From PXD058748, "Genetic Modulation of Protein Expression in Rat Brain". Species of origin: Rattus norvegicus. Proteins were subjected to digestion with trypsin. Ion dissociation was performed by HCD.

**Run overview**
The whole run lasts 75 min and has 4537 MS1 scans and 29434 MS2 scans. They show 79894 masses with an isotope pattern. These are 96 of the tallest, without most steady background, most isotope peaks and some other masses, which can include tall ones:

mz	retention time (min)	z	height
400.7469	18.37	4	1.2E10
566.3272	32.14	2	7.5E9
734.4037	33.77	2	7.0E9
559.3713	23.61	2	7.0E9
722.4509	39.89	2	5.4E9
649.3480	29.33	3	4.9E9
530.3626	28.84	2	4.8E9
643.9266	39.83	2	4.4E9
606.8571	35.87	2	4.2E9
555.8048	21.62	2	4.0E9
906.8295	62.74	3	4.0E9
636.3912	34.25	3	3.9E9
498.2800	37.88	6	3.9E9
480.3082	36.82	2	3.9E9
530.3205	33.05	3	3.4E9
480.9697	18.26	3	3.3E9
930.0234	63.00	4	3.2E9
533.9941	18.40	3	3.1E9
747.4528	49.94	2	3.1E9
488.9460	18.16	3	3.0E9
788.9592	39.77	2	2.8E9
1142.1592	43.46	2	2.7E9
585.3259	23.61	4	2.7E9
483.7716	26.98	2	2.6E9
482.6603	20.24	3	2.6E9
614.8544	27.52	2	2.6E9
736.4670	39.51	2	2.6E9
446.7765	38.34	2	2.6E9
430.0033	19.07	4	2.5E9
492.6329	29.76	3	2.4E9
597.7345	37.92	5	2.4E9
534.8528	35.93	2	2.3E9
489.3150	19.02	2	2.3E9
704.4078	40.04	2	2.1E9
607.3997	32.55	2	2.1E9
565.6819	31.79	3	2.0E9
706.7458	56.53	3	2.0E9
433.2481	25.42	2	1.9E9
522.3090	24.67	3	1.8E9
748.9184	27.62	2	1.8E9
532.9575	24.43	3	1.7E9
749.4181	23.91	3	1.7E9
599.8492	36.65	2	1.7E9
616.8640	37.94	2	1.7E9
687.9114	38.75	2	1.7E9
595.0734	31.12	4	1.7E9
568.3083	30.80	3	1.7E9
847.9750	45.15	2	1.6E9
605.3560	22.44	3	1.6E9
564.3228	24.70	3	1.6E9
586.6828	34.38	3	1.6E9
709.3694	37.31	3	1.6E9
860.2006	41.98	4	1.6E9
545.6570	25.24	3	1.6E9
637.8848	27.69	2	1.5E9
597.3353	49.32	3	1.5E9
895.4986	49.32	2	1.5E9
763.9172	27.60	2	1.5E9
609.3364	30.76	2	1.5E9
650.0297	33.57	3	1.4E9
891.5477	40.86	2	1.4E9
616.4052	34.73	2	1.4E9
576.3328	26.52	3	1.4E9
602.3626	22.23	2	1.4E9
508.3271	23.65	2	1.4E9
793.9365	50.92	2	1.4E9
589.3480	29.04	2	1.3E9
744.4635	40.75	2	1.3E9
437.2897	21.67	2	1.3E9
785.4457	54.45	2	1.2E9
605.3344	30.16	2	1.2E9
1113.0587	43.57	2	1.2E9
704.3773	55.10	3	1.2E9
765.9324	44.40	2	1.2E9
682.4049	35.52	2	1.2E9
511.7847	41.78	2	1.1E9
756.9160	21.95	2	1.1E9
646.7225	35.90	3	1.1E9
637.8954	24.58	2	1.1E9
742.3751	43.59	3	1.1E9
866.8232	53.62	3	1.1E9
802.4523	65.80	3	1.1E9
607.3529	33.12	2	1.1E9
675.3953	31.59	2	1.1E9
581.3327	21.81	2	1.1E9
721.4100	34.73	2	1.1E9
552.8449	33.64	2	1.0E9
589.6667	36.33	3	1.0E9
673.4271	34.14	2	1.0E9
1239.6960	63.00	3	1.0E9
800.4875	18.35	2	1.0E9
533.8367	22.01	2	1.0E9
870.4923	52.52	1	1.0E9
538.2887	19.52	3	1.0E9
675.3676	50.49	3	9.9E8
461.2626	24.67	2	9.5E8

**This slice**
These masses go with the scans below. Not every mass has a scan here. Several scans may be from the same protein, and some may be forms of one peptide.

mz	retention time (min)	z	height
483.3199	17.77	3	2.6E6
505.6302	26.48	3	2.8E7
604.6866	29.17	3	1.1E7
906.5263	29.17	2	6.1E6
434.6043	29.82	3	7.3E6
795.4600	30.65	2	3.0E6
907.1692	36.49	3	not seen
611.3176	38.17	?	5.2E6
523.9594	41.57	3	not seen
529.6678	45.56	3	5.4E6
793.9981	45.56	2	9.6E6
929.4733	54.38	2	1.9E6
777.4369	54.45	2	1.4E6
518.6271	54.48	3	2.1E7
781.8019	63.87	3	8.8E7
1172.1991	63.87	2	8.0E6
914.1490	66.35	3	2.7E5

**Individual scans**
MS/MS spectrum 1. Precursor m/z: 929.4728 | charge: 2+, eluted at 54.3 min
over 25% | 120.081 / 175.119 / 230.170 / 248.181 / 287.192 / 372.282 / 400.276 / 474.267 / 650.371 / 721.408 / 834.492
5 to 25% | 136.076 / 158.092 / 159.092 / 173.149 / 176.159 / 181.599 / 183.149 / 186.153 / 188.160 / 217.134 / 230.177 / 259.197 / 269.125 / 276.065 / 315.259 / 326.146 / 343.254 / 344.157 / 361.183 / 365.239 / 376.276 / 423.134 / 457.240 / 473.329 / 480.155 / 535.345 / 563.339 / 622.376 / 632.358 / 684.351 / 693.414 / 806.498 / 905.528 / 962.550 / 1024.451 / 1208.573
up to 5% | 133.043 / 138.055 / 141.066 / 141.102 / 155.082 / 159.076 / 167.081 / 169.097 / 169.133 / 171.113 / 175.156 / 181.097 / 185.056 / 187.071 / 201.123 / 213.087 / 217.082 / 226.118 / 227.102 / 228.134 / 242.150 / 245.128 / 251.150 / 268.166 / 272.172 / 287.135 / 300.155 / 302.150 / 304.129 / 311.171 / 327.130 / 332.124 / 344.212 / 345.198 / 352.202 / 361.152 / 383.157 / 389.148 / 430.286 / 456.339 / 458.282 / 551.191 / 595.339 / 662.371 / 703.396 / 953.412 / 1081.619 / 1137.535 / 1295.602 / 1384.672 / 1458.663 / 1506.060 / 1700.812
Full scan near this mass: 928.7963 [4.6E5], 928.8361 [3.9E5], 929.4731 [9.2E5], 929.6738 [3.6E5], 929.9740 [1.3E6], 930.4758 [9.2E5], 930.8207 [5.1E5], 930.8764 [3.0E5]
Proposed peptide: [+229.1629]-GLYSALAGFC[+57.0215]DIGER [confident]
Protein: NAD(P)H pyrophosphatase NUDT13, mitochondrial (Nudt13, B2GV51)
Fragment ions:
* 175.119 = y1
* 361.183 = y3
* 474.267 = y4
* 953.412 = y8
* 1024.451 = y9
* 1137.535 = y10
* 1208.573 = y11
* 1295.602 = y12
* 1458.663 = y13
* 287.192 = b1
* 400.276 = b2
* 563.339 = b3
* 650.371 = b4
* 721.408 = b5
* 834.492 = b6
* 905.528 = b7
* 962.550 = b8
* 1384.672 = b11
* 158.092 = y1-NH3
* 287.135 = y2-NH3
* 344.157 = y3-NH3
* 457.240 = y4-NH3
* 632.358 = b4-H2O
* 703.396 = b5-H2O
* 259.197 = a1
* 372.282 = a2
* 535.345 = a3
* 622.376 = a4
* 693.414 = a5
* 806.498 = a6
* 141.066 = int SA-H2O
* 159.076 = int SA
* 171.113 = int IG
* 187.071 = int GE
* 242.150 = int LAG
* 276.065 = int C[+57.0215]D
* 300.155 = int IGE
* 389.148 = int C[+57.0215]DI
* 423.134 = int FC[+57.0215]D
* 480.155 = int GFC[+57.0215]D
* 120.081 = imm. F
* 133.043 = imm. C(cam)
* 136.076 = imm. Y
* 230.170 = tag ion

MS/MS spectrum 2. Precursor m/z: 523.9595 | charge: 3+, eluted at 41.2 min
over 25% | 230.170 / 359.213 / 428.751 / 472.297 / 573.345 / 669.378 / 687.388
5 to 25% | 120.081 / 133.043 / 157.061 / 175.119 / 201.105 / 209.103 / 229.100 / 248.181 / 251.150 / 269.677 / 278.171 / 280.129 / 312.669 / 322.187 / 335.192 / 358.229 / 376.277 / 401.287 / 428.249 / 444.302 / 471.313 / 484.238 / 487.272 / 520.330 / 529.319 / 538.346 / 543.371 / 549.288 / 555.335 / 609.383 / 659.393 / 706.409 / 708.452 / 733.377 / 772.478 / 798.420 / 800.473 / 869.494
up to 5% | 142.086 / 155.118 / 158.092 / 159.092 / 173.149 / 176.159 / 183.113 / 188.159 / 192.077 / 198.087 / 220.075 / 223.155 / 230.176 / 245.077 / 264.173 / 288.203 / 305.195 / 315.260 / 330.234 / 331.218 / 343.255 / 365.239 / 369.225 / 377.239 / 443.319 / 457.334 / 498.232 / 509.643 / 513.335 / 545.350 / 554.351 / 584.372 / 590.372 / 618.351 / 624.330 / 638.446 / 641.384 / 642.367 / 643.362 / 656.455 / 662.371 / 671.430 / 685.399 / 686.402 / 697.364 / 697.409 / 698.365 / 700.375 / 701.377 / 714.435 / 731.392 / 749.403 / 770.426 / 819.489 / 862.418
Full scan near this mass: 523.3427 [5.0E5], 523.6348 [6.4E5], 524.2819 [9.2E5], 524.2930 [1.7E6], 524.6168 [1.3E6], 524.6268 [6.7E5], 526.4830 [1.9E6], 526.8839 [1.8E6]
Proposed peptide: [+229.1629]-QLM[+15.9949]DEVAHLLR [confident]
Protein: Receptor-type tyrosine-protein phosphatase N2 (Ptprn2, Q63475)
Fragment ions:
* 175.119 = y1
* 288.203 = y2
* 401.287 = y3
* 538.346 = y4
* 269.677 = y4++
* 609.383 = y5
* 305.195 = y5++
* 708.452 = y6
* 358.229 = b1
* 471.313 = b2
* 618.351 = b3
* 733.377 = b4
* 862.418 = b5
* 158.092 = y1-NH3
* 819.489 = y7-H2O
* 554.351 = b3-CH4SO
* 669.378 = b4-CH4SO
* 798.420 = b5-CH4SO
* 330.234 = a1
* 443.319 = a2
* 230.170 = tag ion

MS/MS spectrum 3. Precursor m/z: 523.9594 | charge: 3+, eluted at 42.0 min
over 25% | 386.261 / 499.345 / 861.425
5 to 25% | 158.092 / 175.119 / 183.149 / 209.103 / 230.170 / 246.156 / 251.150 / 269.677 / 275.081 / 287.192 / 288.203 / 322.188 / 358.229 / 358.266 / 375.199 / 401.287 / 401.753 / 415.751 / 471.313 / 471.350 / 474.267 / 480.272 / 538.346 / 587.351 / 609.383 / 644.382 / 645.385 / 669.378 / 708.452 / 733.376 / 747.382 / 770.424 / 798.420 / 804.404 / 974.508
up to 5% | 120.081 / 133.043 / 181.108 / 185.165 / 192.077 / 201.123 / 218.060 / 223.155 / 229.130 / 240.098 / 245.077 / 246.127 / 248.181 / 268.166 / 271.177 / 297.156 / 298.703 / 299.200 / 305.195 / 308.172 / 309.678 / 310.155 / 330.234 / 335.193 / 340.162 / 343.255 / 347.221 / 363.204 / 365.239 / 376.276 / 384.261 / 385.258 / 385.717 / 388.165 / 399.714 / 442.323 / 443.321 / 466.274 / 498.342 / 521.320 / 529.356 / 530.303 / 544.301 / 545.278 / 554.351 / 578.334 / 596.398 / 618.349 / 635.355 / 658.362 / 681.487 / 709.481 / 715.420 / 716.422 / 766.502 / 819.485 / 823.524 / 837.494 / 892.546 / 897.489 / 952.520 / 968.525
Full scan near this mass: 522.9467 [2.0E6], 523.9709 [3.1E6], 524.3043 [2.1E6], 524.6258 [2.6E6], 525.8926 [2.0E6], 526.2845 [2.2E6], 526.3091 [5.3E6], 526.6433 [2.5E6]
Same precursor as scan 2. Shared peaks include that scan's y1, y2, y3, y4, y4++, y5, y5++ and y6.
Proposed peptide: [+229.1629]-QLM[+15.9949]DEVAHLLR [confident]
Protein: Receptor-type tyrosine-protein phosphatase N2 (Ptprn2, Q63475)
Fragment ions:
* 175.119 = y1
* 288.203 = y2
* 401.287 = y3
* 538.346 = y4
* 269.677 = y4++
* 609.383 = y5
* 305.195 = y5++
* 708.452 = y6
* 837.494 = y7
* 952.520 = y8
* 358.229 = b1
* 471.313 = b2
* 618.349 = b3
* 733.376 = b4
* 158.092 = y1-NH3
* 271.177 = y2-NH3
* 384.261 = y3-NH3
* 521.320 = y4-NH3
* 819.485 = y7-H2O
* 554.351 = b3-CH4SO
* 669.378 = b4-CH4SO
* 798.420 = b5-CH4SO
* 897.489 = b6-CH4SO
* 968.525 = b7-CH4SO
* 330.234 = a1
* 443.321 = a2
* 308.172 = int VAH
* 322.188 = int AHL
* 230.170 = tag ion

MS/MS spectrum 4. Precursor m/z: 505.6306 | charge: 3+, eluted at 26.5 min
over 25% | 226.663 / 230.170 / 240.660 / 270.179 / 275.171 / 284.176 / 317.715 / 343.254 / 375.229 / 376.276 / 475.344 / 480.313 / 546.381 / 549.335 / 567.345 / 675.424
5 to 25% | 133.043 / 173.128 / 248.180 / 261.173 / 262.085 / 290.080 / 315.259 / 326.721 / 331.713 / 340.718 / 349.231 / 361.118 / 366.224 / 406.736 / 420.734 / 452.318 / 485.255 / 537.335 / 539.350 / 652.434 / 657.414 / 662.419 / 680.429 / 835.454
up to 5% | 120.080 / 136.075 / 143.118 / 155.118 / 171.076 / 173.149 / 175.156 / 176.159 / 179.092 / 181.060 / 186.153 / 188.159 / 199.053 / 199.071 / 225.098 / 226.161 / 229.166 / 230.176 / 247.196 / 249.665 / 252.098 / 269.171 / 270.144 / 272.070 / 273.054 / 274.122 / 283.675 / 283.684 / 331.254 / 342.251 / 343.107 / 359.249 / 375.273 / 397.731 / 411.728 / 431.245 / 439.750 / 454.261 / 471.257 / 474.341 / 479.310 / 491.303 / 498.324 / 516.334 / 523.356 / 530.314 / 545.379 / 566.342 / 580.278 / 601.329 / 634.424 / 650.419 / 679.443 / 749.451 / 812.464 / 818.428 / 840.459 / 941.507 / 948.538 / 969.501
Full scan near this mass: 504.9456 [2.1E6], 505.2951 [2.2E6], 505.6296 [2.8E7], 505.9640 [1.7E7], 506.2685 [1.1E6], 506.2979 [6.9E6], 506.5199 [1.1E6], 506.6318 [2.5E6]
Proposed peptide: [+229.1629]-LHSLC[+57.0215]EAVK[+229.1629] [confident]
Protein: ArfGAP with SH3 domain, ankyrin repeat and PH domain 2 (Asap2, A0A8I6GLF1)
Fragment ions:
* 376.276 = y1
* 475.344 = y2
* 546.381 = y3
* 675.424 = y4
* 835.454 = y5
* 948.538 = y6
* 343.254 = b1
* 480.313 = b2
* 240.660 = b2++
* 567.345 = b3
* 284.176 = b3++
* 680.429 = b4
* 340.718 = b4++
* 840.459 = b5
* 420.734 = b5++
* 969.501 = b6
* 485.255 = b6++
* 359.249 = y1-NH3
* 657.414 = y4-H2O
* 818.428 = y5-NH3
* 549.335 = b3-H2O
* 275.171 = b3-H2O++
* 662.419 = b4-H2O
* 331.713 = b4-H2O++
* 411.728 = b5-H2O++
* 315.259 = a1
* 452.318 = a2
* 539.350 = a3
* 652.434 = a4
* 812.464 = a5
* 941.507 = a6
* 225.098 = int HS
* 262.085 = int C[+57.0215]E-CO
* 272.070 = int C[+57.0215]E-H2O
* 274.122 = int LC[+57.0215]
* 290.080 = int C[+57.0215]E
* 343.107 = int C[+57.0215]EA-H2O
* 361.118 = int C[+57.0215]EA
* 133.043 = imm. C(cam)
* 230.170 = tag ion

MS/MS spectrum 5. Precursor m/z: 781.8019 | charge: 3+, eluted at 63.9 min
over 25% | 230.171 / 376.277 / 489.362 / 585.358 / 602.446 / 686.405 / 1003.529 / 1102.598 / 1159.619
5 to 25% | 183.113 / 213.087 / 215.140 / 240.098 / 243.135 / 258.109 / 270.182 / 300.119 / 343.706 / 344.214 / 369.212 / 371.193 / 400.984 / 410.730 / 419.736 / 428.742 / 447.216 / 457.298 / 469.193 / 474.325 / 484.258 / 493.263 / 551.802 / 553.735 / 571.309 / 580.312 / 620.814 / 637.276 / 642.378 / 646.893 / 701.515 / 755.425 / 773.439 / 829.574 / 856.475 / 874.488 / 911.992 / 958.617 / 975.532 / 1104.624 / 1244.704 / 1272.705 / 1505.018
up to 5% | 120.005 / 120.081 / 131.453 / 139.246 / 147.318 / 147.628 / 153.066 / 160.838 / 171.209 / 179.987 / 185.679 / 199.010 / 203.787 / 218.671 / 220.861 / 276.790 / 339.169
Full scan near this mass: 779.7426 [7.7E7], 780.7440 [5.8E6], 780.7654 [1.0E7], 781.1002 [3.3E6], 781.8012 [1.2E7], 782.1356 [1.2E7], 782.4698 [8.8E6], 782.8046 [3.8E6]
Proposed peptide: [+229.1629]-NLQTSTEVGLIEQVLLK[+229.1629] [confident]
Protein: Neurobeachin (Nbea, A0A8I6AP41)
Fragment ions:
* 376.277 = y1
* 489.362 = y2
* 602.446 = y3
* 701.515 = y4
* 829.574 = y5
* 958.617 = y6
* 344.214 = b1
* 457.298 = b2
* 585.358 = b3
* 686.405 = b4
* 773.439 = b5
* 874.488 = b6
* 1003.529 = b7
* 1102.598 = b8
* 1159.619 = b9
* 1272.705 = b10
* 755.425 = b5-H2O
* 856.475 = b6-H2O
* 975.532 = a7
* 1244.704 = a10
* 215.140 = int IE-CO
* 240.098 = int EQ-H2O
* 243.135 = int IE
* 258.109 = int EQ
* 270.182 = int VGL
* 371.193 = int IEQ
* 230.171 = tag ion

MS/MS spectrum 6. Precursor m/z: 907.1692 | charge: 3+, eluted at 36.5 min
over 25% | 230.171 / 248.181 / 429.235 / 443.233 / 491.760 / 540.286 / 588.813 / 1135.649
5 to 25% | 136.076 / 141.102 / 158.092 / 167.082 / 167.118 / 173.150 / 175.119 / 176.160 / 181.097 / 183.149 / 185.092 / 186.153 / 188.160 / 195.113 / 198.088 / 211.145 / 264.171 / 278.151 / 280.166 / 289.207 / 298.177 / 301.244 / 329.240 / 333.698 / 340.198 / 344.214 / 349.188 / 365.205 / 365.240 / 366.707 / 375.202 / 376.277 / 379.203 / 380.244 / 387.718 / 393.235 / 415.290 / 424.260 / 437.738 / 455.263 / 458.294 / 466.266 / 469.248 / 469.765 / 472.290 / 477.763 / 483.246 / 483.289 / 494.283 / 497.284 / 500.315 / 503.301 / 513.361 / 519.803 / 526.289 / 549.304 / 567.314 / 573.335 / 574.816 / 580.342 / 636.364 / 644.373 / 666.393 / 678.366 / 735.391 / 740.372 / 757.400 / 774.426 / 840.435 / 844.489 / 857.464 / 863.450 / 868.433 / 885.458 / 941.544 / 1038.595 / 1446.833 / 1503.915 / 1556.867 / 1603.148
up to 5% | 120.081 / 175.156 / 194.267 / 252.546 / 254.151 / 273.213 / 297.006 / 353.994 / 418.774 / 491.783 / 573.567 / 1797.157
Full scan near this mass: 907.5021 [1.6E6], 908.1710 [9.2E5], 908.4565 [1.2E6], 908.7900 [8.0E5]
Proposed peptide: [+229.1629]-NRPC[+57.0215]QPPPPPTLPPPSLATPLSR [confident]
Protein: F-box/LRR-repeat protein 16 (Fbxl16, Q5MJ12)
Fragment ions:
* 175.119 = y1
* 472.290 = y4
* 573.335 = y5
* 644.373 = y6
* 844.489 = y8
* 941.544 = y9
* 1038.595 = y10
* 519.803 = y10++
* 1135.649 = y11
* 1446.833 = y14
* 344.214 = b1
* 500.315 = b2
* 757.400 = b4
* 379.203 = b4++
* 885.458 = b5
* 443.233 = b5++
* 491.760 = b6++
* 540.286 = b7++
* 588.813 = b8++
* 158.092 = y1-NH3
* 455.263 = y4-NH3
* 666.393 = y13-H2O++
* 483.289 = b2-NH3
* 580.342 = b3-NH3
* 740.372 = b4-NH3
* 868.433 = b5-NH3
* 483.246 = b6-NH3++
* 857.464 = a5
* 167.082 = int PS-H2O
* 167.118 = int PP-CO
* 183.149 = int LP-CO
* 185.092 = int PS
* 195.113 = int PP
* 211.145 = int LP
* 280.166 = int PSL-H2O
* 298.177 = int PSL
* 466.266 = int PPSLA
* 567.314 = int PPSLAT
* 230.171 = tag ion

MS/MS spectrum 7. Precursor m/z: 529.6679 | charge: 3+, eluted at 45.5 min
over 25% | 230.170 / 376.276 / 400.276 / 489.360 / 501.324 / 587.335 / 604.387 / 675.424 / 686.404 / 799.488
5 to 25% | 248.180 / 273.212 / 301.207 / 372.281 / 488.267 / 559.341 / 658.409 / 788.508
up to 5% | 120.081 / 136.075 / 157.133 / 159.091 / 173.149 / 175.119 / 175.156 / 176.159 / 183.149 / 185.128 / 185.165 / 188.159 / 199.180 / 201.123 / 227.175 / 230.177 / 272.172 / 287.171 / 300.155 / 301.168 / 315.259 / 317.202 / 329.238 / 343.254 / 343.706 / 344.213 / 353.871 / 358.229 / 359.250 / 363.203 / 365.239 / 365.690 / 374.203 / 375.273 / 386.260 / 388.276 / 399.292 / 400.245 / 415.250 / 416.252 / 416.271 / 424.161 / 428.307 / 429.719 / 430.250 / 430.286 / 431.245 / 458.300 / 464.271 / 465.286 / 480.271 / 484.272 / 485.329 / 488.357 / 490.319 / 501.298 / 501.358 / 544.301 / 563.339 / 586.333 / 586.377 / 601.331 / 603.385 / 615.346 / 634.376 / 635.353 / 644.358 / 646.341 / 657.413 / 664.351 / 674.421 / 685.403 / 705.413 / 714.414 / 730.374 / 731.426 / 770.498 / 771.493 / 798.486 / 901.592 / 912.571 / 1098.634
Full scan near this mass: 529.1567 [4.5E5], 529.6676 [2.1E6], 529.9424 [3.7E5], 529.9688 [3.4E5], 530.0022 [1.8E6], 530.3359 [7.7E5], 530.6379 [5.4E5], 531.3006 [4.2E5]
Proposed peptide: [+229.1629]-NSGVVILADLK[+229.1629] [confident]
Protein: Copine-7 (Cpne7, H1UBN0)
Fragment ions:
* 376.276 = y1
* 489.360 = y2
* 604.387 = y3
* 675.424 = y4
* 788.508 = y5
* 901.592 = y6
* 344.213 = b1
* 431.245 = b2
* 488.267 = b3
* 587.335 = b4
* 686.404 = b5
* 799.488 = b6
* 912.571 = b7
* 1098.634 = b9
* 359.250 = y1-NH3
* 586.377 = y3-H2O
* 657.413 = y4-H2O
* 770.498 = y5-H2O
* 559.341 = a4
* 658.409 = a5
* 771.493 = a6
* 157.133 = int LA-CO
* 185.128 = int LA
* 199.180 = int IL-CO
* 227.175 = int IL
* 300.155 = int LAD
* 230.170 = tag ion

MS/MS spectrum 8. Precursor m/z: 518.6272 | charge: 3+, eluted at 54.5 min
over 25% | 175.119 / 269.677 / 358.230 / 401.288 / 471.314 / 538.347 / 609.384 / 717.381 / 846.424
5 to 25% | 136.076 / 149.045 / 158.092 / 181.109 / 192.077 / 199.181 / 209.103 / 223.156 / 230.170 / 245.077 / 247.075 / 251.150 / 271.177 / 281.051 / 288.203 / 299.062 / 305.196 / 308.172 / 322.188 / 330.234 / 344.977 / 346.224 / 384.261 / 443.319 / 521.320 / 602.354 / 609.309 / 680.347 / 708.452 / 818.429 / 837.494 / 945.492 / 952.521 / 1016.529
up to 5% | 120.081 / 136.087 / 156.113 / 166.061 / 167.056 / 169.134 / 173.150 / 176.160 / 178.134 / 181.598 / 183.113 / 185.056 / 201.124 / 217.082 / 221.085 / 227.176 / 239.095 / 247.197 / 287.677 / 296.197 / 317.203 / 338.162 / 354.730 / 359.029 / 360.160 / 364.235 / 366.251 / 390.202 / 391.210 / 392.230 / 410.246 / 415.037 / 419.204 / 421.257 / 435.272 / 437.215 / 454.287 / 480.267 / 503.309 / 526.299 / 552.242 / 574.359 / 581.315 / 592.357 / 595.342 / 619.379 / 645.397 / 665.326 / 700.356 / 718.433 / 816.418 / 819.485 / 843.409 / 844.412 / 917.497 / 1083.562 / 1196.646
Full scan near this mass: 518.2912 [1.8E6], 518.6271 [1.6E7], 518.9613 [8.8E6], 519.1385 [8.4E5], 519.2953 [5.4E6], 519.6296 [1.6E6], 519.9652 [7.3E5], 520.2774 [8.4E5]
Relative to scan 3, this peptide measures about 16.00 Da lighter. Recurring here: that scan's y3, y4, y4++, y5, y5++, y6, y7 and y8. Shifted by that mass: scan 3's b3 to 602.354, b4 to 717.381.
Proposed peptide: [+229.1629]-QLMDEVAHLLR [confident]
Protein: Receptor-type tyrosine-protein phosphatase N2 (Ptprn2, Q63475)
Fragment ions:
* 175.119 = y1
* 288.203 = y2
* 401.288 = y3
* 538.347 = y4
* 269.677 = y4++
* 609.384 = y5
* 305.196 = y5++
* 708.452 = y6
* 354.730 = y6++
* 837.494 = y7
* 952.521 = y8
* 1083.562 = y9
* 1196.646 = y10
* 358.230 = b1
* 471.314 = b2
* 602.354 = b3
* 717.381 = b4
* 846.424 = b5
* 945.492 = b6
* 1016.529 = b7
* 158.092 = y1-NH3
* 271.177 = y2-NH3
* 384.261 = y3-NH3
* 521.320 = y4-NH3
* 592.357 = y5-NH3
* 819.485 = y7-H2O
* 410.246 = y7-H2O++
* 454.287 = b2-NH3
* 700.356 = b4-NH3
* 330.234 = a1
* 443.319 = a2
* 574.359 = a3
* 818.429 = a5
* 917.497 = a6
* 181.109 = int AH-CO
* 199.181 = int LL-CO
* 209.103 = int AH
* 217.082 = int DE-CO
* 223.156 = int HL-CO
* 227.176 = int LL
* 245.077 = int DE
* 247.075 = int MD
* 251.150 = int HL
* 308.172 = int VAH
* 322.188 = int AHL
* 360.160 = int LMD
* 364.235 = int HLL
* 421.257 = int VAHL
* 435.272 = int AHLL
* 437.215 = int EVAH
* 230.170 = tag ion

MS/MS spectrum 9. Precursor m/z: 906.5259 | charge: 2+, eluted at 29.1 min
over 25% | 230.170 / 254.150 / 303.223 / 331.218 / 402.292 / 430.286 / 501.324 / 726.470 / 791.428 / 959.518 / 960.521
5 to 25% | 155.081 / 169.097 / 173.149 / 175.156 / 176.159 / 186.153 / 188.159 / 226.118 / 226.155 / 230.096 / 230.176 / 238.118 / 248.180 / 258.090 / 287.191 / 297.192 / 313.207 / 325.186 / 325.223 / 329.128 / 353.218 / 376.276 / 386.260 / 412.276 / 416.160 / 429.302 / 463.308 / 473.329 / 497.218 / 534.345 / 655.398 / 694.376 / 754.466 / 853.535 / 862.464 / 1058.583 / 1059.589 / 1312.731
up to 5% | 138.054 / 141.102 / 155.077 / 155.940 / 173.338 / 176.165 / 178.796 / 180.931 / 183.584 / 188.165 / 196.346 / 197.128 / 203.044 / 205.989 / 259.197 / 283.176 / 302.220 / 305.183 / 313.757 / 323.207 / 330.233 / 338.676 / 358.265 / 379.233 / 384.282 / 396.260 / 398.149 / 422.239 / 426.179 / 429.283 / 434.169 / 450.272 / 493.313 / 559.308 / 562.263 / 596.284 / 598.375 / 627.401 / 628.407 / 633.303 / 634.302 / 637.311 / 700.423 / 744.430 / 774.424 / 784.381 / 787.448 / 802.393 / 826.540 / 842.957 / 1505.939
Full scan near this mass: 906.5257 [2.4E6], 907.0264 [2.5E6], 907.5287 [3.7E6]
Proposed peptide: [+229.1629]-TVAPGVVPAPC[+57.0215]ASK[+229.1629] [confident]
Protein: Copine-7 (Cpne7, H1UBN0)
Fragment ions:
* 376.276 = y1
* 463.308 = y2
* 534.345 = y3
* 694.376 = y4
* 791.428 = y5
* 862.464 = y6
* 959.518 = y7
* 1058.583 = y8
* 331.218 = b1
* 430.286 = b2
* 501.324 = b3
* 598.375 = b4
* 655.398 = b5
* 754.466 = b6
* 853.535 = b7
* 358.265 = y1-H2O
* 412.276 = b2-H2O
* 303.223 = a1
* 402.292 = a2
* 473.329 = a3
* 627.401 = a5
* 726.470 = a6
* 141.102 = int AP-CO
* 155.081 = int PG
* 169.097 = int AP
* 197.128 = int VP
* 226.118 = int APG
* 230.096 = int PC[+57.0215]-CO
* 254.150 = int PGV
* 258.090 = int PC[+57.0215]
* 325.186 = int VAPG
* 329.128 = int APC[+57.0215]
* 353.218 = int PGVV
* 416.160 = int PC[+57.0215]AS
* 426.179 = int PAPC[+57.0215]
* 450.272 = int PGVVP
* 497.218 = int PAPC[+57.0215]A
* 230.170 = tag ion
* 960.521 = y7 M+1

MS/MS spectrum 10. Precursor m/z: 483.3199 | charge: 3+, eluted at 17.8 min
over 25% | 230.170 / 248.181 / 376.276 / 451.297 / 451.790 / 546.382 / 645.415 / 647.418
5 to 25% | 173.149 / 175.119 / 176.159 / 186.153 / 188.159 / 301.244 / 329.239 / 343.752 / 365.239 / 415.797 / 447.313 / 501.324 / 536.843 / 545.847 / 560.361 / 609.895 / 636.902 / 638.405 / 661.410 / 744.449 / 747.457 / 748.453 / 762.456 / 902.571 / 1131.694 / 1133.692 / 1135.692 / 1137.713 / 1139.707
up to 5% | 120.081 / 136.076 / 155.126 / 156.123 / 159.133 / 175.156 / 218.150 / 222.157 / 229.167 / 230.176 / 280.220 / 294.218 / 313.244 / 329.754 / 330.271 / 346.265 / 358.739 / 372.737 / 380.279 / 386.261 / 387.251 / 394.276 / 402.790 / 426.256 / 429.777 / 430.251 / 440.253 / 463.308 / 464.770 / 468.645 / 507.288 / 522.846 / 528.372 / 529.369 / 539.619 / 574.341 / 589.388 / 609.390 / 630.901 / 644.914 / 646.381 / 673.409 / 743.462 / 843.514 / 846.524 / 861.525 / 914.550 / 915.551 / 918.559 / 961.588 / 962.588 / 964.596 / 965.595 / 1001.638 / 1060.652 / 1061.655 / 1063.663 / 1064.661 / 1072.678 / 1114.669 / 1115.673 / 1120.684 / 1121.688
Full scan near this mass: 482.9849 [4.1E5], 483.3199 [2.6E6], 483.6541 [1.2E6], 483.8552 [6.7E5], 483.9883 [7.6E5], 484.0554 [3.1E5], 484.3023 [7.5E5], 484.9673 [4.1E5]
Proposed peptide: [+229.1629]-VK[+229.1629]TDVAK[+229.1629] [confident]
Protein: DCC-interacting protein 13-beta (Appl2, B4F779)
Fragment ions:
* 376.276 = y1
* 447.313 = y2
* 546.382 = y3
* 661.410 = y4
* 762.456 = y5
* 560.361 = y6++
* 329.239 = b1
* 343.752 = b2++
* 394.276 = b3++
* 902.571 = b4
* 451.790 = b4++
* 1001.638 = b5
* 501.324 = b5++
* 1072.678 = b6
* 536.843 = b6++
* 528.372 = y3-H2O
* 744.449 = y5-H2O
* 301.244 = a1
* 574.341 = int K[+229.1629]TD
* 673.409 = int K[+229.1629]TDV
* 230.170 = tag ion

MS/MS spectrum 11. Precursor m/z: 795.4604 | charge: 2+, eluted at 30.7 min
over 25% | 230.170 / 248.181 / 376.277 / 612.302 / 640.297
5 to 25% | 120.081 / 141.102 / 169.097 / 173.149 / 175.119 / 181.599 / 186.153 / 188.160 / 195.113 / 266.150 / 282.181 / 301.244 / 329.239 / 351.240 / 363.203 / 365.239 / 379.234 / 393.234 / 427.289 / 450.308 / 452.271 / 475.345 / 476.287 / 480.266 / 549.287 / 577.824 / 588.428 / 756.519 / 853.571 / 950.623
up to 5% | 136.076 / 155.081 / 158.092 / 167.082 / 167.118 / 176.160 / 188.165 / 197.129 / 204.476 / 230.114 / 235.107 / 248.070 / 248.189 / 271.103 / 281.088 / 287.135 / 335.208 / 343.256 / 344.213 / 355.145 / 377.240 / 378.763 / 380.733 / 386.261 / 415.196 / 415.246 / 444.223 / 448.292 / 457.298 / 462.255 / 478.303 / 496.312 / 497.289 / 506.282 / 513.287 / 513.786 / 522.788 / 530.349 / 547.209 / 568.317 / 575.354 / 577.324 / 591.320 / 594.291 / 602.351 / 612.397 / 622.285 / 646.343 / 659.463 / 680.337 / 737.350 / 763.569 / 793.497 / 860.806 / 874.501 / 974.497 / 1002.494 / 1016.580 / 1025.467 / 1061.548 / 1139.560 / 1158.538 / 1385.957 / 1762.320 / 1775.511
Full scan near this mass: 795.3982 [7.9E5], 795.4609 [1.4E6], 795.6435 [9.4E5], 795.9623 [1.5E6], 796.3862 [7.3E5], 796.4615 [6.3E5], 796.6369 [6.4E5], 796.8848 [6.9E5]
Proposed peptide: [+229.1629]-YSC[+57.0215]PPPALVK[+229.1629] [confident]
Protein: Centriolar satellite-associated tubulin polyglutamylase complex regulator 1 (Cstpp1, Q5M9F0)
Fragment ions:
* 376.277 = y1
* 475.345 = y2
* 588.428 = y3
* 659.463 = y4
* 756.519 = y5
* 378.763 = y5++
* 853.571 = y6
* 427.289 = y6++
* 950.623 = y7
* 393.234 = b1
* 480.266 = b2
* 640.297 = b3
* 737.350 = b4
* 1002.494 = b7
* 462.255 = b2-H2O
* 622.285 = b3-H2O
* 365.239 = a1
* 452.271 = a2
* 612.302 = a3
* 974.497 = a7
* 266.150 = int PPA
* 282.181 = int PAL
* 355.145 = int C[+57.0215]PP
* 363.203 = int PPPA
* 379.234 = int PPAL
* 476.287 = int PPPAL
* 478.303 = int PPALV
* 575.354 = int PPPALV
* 136.076 = imm. Y
* 230.170 = tag ion

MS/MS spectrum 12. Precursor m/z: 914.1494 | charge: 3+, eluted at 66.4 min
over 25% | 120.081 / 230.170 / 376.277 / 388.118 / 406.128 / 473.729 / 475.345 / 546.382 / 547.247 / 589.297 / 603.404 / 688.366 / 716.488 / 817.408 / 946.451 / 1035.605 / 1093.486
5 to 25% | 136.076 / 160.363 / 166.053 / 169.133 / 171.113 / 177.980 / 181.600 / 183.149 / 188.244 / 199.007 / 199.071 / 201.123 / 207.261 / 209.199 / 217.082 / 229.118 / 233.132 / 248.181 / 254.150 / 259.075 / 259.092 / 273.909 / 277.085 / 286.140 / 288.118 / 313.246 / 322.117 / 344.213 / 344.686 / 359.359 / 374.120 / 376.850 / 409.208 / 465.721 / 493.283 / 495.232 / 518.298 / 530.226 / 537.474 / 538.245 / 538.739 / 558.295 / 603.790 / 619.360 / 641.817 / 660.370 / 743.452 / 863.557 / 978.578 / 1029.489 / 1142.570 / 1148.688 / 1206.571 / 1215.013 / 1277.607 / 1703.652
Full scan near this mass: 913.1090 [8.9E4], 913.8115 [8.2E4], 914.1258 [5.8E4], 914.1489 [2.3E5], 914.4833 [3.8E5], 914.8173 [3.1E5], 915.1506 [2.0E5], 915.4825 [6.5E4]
Proposed peptide: [+229.1629]-NMNVEEM[+15.9949]LASEVLGDFLGAVK[+229.1629] [confident]
Protein: Epsilon-sarcoglycan (Sgce, Q6YAT4)
Fragment ions:
* 376.277 = y1
* 475.345 = y2
* 546.382 = y3
* 603.404 = y4
* 716.488 = y5
* 863.557 = y6
* 978.578 = y7
* 1035.605 = y8
* 1148.688 = y9
* 344.213 = b1
* 589.297 = b3
* 688.366 = b4
* 817.408 = b5
* 946.451 = b6
* 1093.486 = b7
* 1206.571 = b8
* 1277.607 = b9
* 1029.489 = b7-CH4SO
* 1142.570 = b8-CH4SO
* 660.370 = a4
* 171.113 = int LG
* 199.071 = int SE-H2O
* 201.123 = int VE-CO
* 217.082 = int SE
* 229.118 = int VE
* 259.075 = int EM[+15.9949]-H2O
* 259.092 = int EE
* 277.085 = int EM[+15.9949]
* 286.140 = int LGD
* 288.118 = int ASE
* 388.118 = int EEM[+15.9949]-H2O
* 406.128 = int EEM[+15.9949]
* 120.081 = imm. F
* 230.170 = tag ion

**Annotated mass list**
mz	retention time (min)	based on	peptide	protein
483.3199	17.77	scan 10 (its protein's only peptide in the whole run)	[+229.1629]-VK[+229.1629]TDVAK[+229.1629]	Appl2 (rests on one peptide)
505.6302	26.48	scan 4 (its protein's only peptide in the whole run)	[+229.1629]-LHSLC[+57.0215]EAVK[+229.1629]	Asap2 (rests on one peptide)
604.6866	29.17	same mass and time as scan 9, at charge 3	[+229.1629]-TVAPGVVPAPC[+57.0215]ASK[+229.1629]	Cpne7
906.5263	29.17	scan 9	[+229.1629]-TVAPGVVPAPC[+57.0215]ASK[+229.1629]	Cpne7
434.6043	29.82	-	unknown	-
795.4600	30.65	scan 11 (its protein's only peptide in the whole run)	[+229.1629]-YSC[+57.0215]PPPALVK[+229.1629]	Cstpp1 (rests on one peptide)
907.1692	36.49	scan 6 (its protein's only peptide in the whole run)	[+229.1629]-NRPC[+57.0215]QPPPPPTLPPPSLATPLSR	Fbxl16 (rests on one peptide)
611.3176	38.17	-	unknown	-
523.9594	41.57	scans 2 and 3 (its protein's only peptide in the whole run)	[+229.1629]-QLM[+15.9949]DEVAHLLR	Ptprn2 (rests on one peptide)
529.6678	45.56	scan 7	[+229.1629]-NSGVVILADLK[+229.1629]	Cpne7
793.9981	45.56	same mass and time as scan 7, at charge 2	[+229.1629]-NSGVVILADLK[+229.1629]	Cpne7
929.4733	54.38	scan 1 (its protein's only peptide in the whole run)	[+229.1629]-GLYSALAGFC[+57.0215]DIGER	Nudt13 (rests on one peptide)
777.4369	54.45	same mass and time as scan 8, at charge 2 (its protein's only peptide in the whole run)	[+229.1629]-QLMDEVAHLLR	Ptprn2 (rests on one peptide)
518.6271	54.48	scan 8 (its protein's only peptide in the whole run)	[+229.1629]-QLMDEVAHLLR	Ptprn2 (rests on one peptide)
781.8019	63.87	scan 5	[+229.1629]-NLQTSTEVGLIEQVLLK[+229.1629]	Nbea
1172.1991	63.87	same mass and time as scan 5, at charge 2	[+229.1629]-NLQTSTEVGLIEQVLLK[+229.1629]	Nbea
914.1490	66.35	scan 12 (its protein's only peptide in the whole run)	[+229.1629]-NMNVEEM[+15.9949]LASEVLGDFLGAVK[+229.1629]	Sgce (rests on one peptide)

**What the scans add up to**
- Scans 7 and 9: 2 peptides of Copine-7 (Cpne7, H1UBN0). These scans cover residues 8-21 and 277-287 of its 556 residues.